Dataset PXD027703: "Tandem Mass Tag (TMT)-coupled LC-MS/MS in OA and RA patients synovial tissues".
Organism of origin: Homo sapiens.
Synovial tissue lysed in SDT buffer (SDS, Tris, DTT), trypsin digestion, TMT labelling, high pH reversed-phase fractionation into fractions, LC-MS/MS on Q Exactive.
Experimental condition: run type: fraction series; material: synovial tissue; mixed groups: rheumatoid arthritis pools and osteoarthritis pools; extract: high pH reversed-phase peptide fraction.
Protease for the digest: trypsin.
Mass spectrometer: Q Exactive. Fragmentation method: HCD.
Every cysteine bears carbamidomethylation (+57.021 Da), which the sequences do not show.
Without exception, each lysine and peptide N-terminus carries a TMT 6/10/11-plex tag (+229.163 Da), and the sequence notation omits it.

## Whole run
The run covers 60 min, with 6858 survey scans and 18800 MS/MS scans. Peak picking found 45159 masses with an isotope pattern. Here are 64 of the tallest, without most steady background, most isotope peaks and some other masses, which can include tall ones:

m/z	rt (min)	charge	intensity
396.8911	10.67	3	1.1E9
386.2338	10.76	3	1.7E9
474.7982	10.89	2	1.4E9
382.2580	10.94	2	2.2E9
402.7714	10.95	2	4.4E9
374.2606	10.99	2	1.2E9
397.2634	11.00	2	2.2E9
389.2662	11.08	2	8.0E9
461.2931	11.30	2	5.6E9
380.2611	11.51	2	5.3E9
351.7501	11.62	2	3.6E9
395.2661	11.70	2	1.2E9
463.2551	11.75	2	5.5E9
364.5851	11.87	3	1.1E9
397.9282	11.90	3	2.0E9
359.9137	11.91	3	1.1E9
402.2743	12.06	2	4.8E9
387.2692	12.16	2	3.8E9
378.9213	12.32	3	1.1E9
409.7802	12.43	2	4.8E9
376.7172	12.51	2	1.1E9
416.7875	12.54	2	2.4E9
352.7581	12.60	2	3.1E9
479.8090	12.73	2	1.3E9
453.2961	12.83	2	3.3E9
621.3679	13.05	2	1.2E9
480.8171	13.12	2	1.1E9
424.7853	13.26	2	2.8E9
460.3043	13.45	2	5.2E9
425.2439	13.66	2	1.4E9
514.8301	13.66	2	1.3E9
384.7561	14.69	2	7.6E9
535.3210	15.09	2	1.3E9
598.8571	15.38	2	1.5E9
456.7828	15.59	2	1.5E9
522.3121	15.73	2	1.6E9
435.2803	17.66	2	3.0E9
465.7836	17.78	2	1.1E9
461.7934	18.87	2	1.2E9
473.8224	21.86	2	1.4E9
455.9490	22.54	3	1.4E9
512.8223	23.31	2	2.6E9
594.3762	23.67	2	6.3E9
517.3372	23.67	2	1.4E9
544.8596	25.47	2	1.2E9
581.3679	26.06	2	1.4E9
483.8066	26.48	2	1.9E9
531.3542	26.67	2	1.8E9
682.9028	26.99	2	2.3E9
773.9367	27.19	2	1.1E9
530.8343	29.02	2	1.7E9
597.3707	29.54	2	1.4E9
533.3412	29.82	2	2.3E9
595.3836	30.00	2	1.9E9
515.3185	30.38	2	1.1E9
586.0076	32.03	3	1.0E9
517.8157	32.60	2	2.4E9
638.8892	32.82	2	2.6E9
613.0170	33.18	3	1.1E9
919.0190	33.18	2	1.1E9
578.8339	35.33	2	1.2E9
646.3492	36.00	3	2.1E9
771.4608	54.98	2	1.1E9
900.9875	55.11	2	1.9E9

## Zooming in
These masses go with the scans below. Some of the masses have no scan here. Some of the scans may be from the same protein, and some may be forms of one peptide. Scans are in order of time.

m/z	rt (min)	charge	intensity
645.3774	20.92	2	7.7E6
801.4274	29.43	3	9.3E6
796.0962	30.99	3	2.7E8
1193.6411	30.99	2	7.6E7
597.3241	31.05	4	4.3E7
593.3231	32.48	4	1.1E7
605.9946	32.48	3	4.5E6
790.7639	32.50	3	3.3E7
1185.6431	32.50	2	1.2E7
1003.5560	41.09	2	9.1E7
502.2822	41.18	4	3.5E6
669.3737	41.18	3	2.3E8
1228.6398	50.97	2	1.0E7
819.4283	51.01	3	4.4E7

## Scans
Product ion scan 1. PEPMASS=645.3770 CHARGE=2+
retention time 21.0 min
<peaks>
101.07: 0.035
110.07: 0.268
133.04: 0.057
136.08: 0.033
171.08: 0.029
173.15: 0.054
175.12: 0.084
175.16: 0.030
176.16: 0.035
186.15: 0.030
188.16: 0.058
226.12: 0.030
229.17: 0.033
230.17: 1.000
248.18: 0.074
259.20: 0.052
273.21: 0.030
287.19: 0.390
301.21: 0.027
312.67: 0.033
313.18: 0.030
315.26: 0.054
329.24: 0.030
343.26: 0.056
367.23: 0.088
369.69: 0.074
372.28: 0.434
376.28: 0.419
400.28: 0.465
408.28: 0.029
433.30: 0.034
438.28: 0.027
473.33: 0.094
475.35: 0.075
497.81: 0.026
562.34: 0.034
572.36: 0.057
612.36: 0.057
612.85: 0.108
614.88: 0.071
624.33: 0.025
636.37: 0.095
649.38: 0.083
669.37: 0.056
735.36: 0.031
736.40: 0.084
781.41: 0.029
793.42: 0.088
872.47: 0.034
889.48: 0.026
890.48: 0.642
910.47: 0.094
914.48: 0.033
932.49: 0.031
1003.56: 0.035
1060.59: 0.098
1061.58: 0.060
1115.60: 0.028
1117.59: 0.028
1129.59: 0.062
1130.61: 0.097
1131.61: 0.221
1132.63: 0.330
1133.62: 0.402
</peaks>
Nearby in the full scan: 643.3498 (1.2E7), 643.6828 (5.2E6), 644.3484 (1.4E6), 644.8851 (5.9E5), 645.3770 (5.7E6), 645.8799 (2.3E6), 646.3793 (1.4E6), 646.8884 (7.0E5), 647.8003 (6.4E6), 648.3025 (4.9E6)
Ions assigned: y1 at 376.28 | y3 at 562.34 | y4 at 649.38 | y5 at 736.40 | y6 at 793.42 | y7 at 890.48 | y8 at 1003.56 | b1 at 287.19 | b2 at 400.28 | b8 at 914.48 | y7-H2O at 872.47 | a1 at 259.20 | a2 at 372.28 | p-H2O^2 at 636.37 | tag ion at 230.17
Assignment: GLPGSSGEK - 99%

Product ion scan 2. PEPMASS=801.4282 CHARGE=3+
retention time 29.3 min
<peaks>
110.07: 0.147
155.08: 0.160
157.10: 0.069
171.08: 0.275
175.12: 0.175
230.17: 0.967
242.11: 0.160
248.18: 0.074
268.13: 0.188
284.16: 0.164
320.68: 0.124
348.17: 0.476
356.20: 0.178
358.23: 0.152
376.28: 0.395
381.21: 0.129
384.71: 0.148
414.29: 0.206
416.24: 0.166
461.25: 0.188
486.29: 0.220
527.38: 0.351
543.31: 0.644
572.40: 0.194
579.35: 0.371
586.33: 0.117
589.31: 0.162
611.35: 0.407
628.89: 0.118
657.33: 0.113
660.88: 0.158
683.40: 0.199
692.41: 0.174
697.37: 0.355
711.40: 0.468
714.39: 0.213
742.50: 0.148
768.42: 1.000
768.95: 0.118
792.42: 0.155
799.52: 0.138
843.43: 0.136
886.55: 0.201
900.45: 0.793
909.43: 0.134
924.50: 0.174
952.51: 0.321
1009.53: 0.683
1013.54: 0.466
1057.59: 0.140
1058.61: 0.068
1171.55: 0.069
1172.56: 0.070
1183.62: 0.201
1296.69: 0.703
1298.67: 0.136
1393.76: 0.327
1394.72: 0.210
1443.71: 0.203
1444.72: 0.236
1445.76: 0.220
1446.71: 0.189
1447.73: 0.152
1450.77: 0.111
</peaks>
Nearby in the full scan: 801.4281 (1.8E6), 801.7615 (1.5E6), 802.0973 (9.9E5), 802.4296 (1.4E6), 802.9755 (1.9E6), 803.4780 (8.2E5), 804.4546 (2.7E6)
Ions assigned: y1 at 175.12 | y6 at 586.33 | y7 at 714.39 | y8 at 843.43 | y9 at 900.45 | y10 at 1013.54 | y13 at 1296.69 | y14 at 1393.76 | y14^2 at 697.37 | y15 at 1450.77 | b2 at 358.23 | b3 at 486.29 | b4 at 543.31 | b6 at 711.40 | b7 at 768.42 | b9 at 952.51 | b10 at 1009.53 | a6 at 683.40 | int(GP) at 155.08 | int(GP[+15.9949]) at 171.08 | int(AGP[+15.9949]) at 242.11 | int(GPP[+15.9949]) at 268.13 | int(P[+15.9949]GL) at 284.16 | int(PP[+15.9949]GL) at 381.21 | tag ion at 230.17
Assignment: GAQGPAGP[+15.9949]AGPP[+15.9949]GLIGEQGISGPR - 75%

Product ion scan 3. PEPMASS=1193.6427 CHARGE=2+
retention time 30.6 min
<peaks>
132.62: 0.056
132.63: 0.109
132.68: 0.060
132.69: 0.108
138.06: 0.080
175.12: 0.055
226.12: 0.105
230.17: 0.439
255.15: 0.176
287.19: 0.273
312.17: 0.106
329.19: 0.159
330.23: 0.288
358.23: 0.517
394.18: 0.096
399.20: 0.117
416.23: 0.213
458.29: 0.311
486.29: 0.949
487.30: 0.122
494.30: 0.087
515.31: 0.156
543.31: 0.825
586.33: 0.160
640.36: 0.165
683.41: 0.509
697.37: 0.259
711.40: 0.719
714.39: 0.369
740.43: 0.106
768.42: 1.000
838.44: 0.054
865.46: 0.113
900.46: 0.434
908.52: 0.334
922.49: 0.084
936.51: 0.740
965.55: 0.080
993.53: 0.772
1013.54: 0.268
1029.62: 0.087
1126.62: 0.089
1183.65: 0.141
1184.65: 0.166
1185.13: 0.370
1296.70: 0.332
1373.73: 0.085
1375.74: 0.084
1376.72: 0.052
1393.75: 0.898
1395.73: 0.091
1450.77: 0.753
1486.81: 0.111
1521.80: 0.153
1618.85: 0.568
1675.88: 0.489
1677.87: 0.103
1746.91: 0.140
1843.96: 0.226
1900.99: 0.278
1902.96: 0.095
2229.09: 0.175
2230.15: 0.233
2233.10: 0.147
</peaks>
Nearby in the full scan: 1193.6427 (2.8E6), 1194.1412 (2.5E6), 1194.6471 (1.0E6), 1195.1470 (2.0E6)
Ions assigned: y1 at 175.12 | y3 at 329.19 | y4 at 416.23 | y6 at 586.33 | y7 at 714.39 | y9 at 900.46 | y10 at 1013.54 | y11 at 1126.62 | y12 at 1183.65 | y13 at 1296.70 | y14 at 1393.75 | y14^2 at 697.37 | y15 at 1450.77 | y16 at 1521.80 | y17 at 1618.85 | y18 at 1675.88 | y18^2 at 838.44 | y19 at 1746.91 | y20 at 1843.96 | y20^2 at 922.49 | y21 at 1900.99 | b1 at 287.19 | b2 at 358.23 | b3 at 486.29 | b4 at 543.31 | b5 at 640.36 | b6 at 711.40 | b7 at 768.42 | b8 at 865.46 | b9 at 936.51 | b10 at 993.53 | b14 at 1373.73 | b15 at 1486.81 | y2-NH3 at 255.15 | y3-NH3 at 312.17 | y4-NH3 at 399.20 | y14-H2O at 1375.74 | y14-NH3 at 1376.72 | a2 at 330.23 | a3 at 458.29 | a4 at 515.31 | a6 at 683.41 | a7 at 740.43 | a9 at 908.52 | p-H2O^2 at 1184.65 | p-NH3^2 at 1185.13 | int(GPA) at 226.12 | int(PP[+15.9949]GLI) at 494.30 | tag ion at 230.17
Assignment: GAQGPAGPAGPP[+15.9949]GLIGEQGISGPR - 90%

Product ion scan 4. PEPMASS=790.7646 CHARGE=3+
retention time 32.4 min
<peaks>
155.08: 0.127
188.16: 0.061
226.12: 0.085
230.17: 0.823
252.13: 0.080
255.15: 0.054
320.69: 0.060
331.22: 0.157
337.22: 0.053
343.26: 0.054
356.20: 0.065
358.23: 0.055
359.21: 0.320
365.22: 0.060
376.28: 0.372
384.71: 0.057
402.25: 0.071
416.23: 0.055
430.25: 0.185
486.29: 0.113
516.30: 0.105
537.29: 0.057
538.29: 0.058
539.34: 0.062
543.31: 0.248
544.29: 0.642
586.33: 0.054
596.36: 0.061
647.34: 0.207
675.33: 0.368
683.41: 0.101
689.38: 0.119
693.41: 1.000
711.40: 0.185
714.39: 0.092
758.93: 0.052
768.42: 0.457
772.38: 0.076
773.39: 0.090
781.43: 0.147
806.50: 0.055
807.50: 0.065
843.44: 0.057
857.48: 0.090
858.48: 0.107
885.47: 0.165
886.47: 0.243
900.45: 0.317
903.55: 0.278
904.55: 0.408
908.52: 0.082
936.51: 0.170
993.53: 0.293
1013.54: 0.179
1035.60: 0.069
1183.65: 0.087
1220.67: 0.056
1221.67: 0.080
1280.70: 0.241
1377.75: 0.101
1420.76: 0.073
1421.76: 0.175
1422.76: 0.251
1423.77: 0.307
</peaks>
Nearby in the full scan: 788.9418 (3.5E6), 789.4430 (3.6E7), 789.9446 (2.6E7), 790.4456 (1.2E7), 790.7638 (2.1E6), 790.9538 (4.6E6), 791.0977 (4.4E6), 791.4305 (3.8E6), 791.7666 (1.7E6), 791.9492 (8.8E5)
Compared with scan 3, the neutral mass is about 16.00 Da lighter. The peaks in common include that scan's b9, b10, y4, y6, y7, y9, y10 and y12. Moved by the same mass, divided by the ion's charge: scan 3's y13 to 1280.70, y14 to 1377.75, y14^2 to 689.38.
Ions assigned: y4 at 416.23 | y6 at 586.33 | y7 at 714.39 | y8 at 843.44 | y9 at 900.45 | y10 at 1013.54 | y12 at 1183.65 | y13 at 1280.70 | y14 at 1377.75 | y14^2 at 689.38 | b2 at 358.23 | b3 at 486.29 | b4 at 543.31 | b6 at 711.40 | b7 at 768.42 | b9 at 936.51 | b10 at 993.53 | y2-NH3 at 255.15 | a6 at 683.41 | a9 at 908.52 | int(GPA) at 226.12 | int(GPP) at 252.13 | int(PPGL) at 365.22 | tag ion at 230.17
Assignment: GAQGPAGPAGPPGLIGEQGISGPR - 99%
Looks chimeric with: EANMPLPGYK/2 at m/z 789.45, with y1 at 376.28 | b2 at 430.25 | y2 at 539.34 | b3 at 544.29 | y3 at 596.36 | b4 at 675.33 | y4 at 693.41 | b5 at 772.38 | y5 at 806.50 | b6 at 885.47 | y6 at 903.55

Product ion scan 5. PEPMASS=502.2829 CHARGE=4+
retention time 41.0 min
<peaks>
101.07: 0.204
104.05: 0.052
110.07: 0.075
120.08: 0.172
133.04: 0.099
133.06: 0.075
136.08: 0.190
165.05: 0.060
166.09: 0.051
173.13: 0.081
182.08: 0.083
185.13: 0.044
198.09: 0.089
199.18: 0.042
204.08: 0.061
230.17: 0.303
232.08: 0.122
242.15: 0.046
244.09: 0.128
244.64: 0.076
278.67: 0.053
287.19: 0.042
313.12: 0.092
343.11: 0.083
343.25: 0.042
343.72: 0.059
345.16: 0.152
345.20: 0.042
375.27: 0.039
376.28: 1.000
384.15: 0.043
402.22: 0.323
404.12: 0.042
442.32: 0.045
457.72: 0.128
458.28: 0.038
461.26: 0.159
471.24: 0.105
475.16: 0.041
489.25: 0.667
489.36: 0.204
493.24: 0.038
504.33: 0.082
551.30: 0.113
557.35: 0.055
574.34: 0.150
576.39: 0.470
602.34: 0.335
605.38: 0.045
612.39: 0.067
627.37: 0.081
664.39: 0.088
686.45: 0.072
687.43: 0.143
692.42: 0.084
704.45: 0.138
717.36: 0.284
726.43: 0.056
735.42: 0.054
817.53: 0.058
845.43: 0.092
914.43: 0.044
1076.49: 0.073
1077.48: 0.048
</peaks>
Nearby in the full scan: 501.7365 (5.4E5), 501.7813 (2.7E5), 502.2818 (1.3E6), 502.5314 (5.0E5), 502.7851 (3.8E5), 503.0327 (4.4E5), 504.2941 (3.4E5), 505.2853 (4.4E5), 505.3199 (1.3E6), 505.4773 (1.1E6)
Ions assigned: y1 at 376.28 | y2 at 489.36 | y3 at 576.39 | y4 at 704.45 | y5 at 817.53 | b1 at 287.19 | b2 at 402.22 | b3 at 489.25 | b4 at 602.34 | b5 at 717.36 | b6 at 845.43 | b8 at 1076.49 | y4-NH3 at 687.43 | y4-H2O^2 at 343.72 | b3-H2O at 471.24 | a3 at 461.26 | a4 at 574.34 | int(AL) at 185.13 | int(CA-CO) at 204.08 | int(CA) at 232.08 | int(IQ) at 242.15 | int(DQ) at 244.09 | int(CAL) at 345.16 | int(DQC) at 404.12 | int(DQCA) at 475.16 | imm(Q) at 101.07 | imm(C(cam)) at 133.04 | tag ion at 230.17
Assignment: GDSIDQCALIQSIK - 99%

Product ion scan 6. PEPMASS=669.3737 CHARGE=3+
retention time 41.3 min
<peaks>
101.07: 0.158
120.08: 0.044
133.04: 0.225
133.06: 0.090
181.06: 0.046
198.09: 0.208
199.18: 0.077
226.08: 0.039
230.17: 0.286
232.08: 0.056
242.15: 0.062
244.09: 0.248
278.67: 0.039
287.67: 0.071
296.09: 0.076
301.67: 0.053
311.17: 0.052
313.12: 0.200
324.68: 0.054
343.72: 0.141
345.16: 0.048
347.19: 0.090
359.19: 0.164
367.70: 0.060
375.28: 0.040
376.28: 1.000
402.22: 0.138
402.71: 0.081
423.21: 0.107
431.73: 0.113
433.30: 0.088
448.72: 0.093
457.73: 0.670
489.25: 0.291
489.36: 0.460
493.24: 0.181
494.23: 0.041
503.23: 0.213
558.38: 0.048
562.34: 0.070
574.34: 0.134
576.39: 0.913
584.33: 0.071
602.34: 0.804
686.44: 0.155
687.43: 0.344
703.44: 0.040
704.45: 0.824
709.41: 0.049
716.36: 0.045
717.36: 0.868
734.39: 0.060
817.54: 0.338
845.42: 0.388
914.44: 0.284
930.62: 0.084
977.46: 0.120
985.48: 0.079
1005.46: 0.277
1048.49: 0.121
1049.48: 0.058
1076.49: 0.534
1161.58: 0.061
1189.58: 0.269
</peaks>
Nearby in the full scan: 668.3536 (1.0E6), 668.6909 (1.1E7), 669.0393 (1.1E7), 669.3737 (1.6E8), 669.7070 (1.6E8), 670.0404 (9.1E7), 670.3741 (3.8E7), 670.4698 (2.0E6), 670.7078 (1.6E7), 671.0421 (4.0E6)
The same neutral mass as scan 5, at another charge and at about the same time. Recurring here: that scan's b5, b6, b8, y1, y2, y3, y4 and y5.
Ions assigned: y1 at 376.28 | y2 at 489.36 | y3 at 576.39 | y4 at 704.45 | y5 at 817.54 | y6 at 930.62 | b2 at 402.22 | b3 at 489.25 | b4 at 602.34 | b5 at 717.36 | b6 at 845.42 | b7 at 1005.46 | b8 at 1076.49 | b9 at 1189.58 | y3-H2O at 558.38 | y4-H2O at 686.44 | y4-NH3 at 687.43 | y4-H2O^2 at 343.72 | b4-H2O at 584.33 | a4 at 574.34 | a7 at 977.46 | a8 at 1048.49 | a9 at 1161.58 | int(CA) at 232.08 | int(IQ) at 242.15 | int(DQ) at 244.09 | int(CAL) at 345.16 | imm(Q) at 101.07 | imm(C(cam)) at 133.04 | tag ion at 230.17
Assignment: GDSIDQCALIQSIK - 99%

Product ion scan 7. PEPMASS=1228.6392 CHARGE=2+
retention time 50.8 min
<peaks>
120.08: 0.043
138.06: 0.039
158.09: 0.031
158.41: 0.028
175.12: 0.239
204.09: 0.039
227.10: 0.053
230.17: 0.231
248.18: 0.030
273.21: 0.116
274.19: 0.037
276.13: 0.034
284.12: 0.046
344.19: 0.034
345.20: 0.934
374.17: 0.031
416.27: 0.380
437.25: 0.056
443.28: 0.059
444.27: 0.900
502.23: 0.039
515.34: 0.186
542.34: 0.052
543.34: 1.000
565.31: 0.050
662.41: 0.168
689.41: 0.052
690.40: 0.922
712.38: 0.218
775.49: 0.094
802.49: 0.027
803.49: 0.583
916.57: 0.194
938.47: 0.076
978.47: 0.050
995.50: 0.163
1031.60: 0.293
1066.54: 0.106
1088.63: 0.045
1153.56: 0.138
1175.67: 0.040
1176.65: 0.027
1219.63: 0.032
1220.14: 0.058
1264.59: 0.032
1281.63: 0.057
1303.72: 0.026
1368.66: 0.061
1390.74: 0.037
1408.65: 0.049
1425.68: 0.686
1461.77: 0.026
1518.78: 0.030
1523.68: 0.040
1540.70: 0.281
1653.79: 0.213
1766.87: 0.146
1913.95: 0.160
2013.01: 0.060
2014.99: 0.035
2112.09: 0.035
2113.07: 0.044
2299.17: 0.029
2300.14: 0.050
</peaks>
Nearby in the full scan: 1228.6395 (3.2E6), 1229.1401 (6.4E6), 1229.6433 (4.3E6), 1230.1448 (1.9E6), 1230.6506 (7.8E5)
Ions assigned: y1 at 175.12 | y2 at 274.19 | y3 at 437.25 | y4 at 565.31 | y5 at 712.38 | y7 at 938.47 | y8 at 995.50 | y9 at 1066.54 | y10 at 1153.56 | y11 at 1281.63 | y12 at 1368.66 | y13 at 1425.68 | y14 at 1540.70 | y15 at 1653.79 | y16 at 1766.87 | y17 at 1913.95 | y18 at 2013.01 | y19 at 2112.09 | b1 at 345.20 | b2 at 444.27 | b3 at 543.34 | b4 at 690.40 | b5 at 803.49 | b6 at 916.57 | b7 at 1031.60 | b8 at 1088.63 | b10 at 1303.72 | b11 at 1390.74 | b12 at 1461.77 | y1-NH3 at 158.09 | y8-NH3 at 978.47 | y11-NH3 at 1264.59 | y13-NH3 at 1408.65 | y14-NH3 at 1523.68 | a2 at 416.27 | a3 at 515.34 | a4 at 662.41 | a5 at 775.49 | p-H2O^2 at 1219.63 | p-NH3^2 at 1220.14 | int(PE) at 227.10 | int(FQ) at 276.13 | int(GPE) at 284.12 | int(PEF) at 374.17 | int(PEFQ) at 502.23 | imm(F) at 120.08 | tag ion at 230.17
Assignment: DVVFLIDGSQSAGPEFQYVR - 99%

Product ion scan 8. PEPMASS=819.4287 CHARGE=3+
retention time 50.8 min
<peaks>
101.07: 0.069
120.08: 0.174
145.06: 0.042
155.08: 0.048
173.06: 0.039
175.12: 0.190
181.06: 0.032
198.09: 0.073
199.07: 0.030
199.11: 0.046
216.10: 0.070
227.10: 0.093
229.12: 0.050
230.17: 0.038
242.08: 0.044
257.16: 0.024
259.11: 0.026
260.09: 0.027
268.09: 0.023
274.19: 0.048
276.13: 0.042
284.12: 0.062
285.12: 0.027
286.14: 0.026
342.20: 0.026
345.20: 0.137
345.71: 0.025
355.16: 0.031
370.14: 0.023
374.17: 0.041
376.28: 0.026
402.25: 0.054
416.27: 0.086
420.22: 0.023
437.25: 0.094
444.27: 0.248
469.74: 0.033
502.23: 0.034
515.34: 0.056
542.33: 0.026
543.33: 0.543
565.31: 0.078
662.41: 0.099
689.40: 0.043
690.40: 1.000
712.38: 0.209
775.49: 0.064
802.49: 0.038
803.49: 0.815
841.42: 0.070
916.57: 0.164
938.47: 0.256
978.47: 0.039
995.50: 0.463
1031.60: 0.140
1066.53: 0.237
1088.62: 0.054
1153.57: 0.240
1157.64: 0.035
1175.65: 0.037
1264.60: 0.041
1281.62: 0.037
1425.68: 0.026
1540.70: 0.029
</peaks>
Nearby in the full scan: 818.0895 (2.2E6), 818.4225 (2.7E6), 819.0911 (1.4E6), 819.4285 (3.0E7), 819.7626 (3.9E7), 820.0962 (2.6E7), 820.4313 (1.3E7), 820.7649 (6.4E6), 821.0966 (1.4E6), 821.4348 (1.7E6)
Same neutral mass as scan 7, in a different charge state and at about the same time. Shared peaks include that scan's y5, y7, y8, y9, y10, y11, y13 and y14.
Ions assigned: y1 at 175.12 | y2 at 274.19 | y3 at 437.25 | y4 at 565.31 | y5 at 712.38 | y6 at 841.42 | y7 at 938.47 | y7^2 at 469.74 | y8 at 995.50 | y9 at 1066.53 | y10 at 1153.57 | y11 at 1281.62 | y13 at 1425.68 | y14 at 1540.70 | b1 at 345.20 | b2 at 444.27 | b3 at 543.33 | b4 at 690.40 | b5 at 803.49 | b6 at 916.57 | b7 at 1031.60 | b8 at 1088.62 | b9 at 1175.65 | y2-NH3 at 257.16 | y3-NH3 at 420.22 | y8-NH3 at 978.47 | y11-NH3 at 1264.60 | b9-H2O at 1157.64 | a2 at 416.27 | a3 at 515.34 | a4 at 662.41 | a5 at 775.49 | int(GS) at 145.06 | int(GP) at 155.08 | int(DG) at 173.06 | int(SQ-H2O) at 198.09 | int(PE-CO) at 199.11 | int(SQ) at 216.10 | int(PE) at 227.10 | int(ID) at 229.12 | int(DGS-H2O) at 242.08 | int(DGS) at 260.09 | int(FQ) at 276.13 | int(GPE) at 284.12 | int(IDG) at 286.14 | int(LID) at 342.20 | int(AGPE) at 355.16 | int(PEF) at 374.17 | int(PEFQ) at 502.23 | imm(Q) at 101.07 | imm(F) at 120.08 | tag ion at 230.17
Assignment: DVVFLIDGSQSAGPEFQYVR - 99%

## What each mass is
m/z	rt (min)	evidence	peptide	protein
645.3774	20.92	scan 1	GLPGSSGEK	COL6A3
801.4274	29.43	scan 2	GAQGPAGP[+15.9949]AGPP[+15.9949]GLIGEQGISGPR (uncertain)	COL6A3, if the peptide is right
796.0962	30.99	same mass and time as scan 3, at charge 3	GAQGPAGPAGPP[+15.9949]GLIGEQGISGPR	COL6A3
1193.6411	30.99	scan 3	GAQGPAGPAGPP[+15.9949]GLIGEQGISGPR	COL6A3
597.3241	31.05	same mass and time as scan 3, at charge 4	GAQGPAGPAGPP[+15.9949]GLIGEQGISGPR	COL6A3
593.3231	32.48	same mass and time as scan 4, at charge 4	GAQGPAGPAGPPGLIGEQGISGPR	COL6A3
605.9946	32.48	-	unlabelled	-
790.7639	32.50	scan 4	GAQGPAGPAGPPGLIGEQGISGPR	COL6A3
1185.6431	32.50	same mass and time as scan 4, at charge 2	GAQGPAGPAGPPGLIGEQGISGPR	COL6A3
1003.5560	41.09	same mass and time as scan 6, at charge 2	GDSIDQCALIQSIK	COL6A3
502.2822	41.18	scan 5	GDSIDQCALIQSIK	COL6A3
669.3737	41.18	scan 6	GDSIDQCALIQSIK	COL6A3
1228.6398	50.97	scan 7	DVVFLIDGSQSAGPEFQYVR	COL6A3
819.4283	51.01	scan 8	DVVFLIDGSQSAGPEFQYVR	COL6A3

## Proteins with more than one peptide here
- Scans 1, 3, 4, 5, 6, 7 and 8: 4 peptides of Collagen alpha-3(VI) chain (COL6A3, P12111). These scans cover residues 1233-1252, 2122-2130, 2228-2251 and 2371-2384 of its 3177 residues. Scan 2 may belong here too.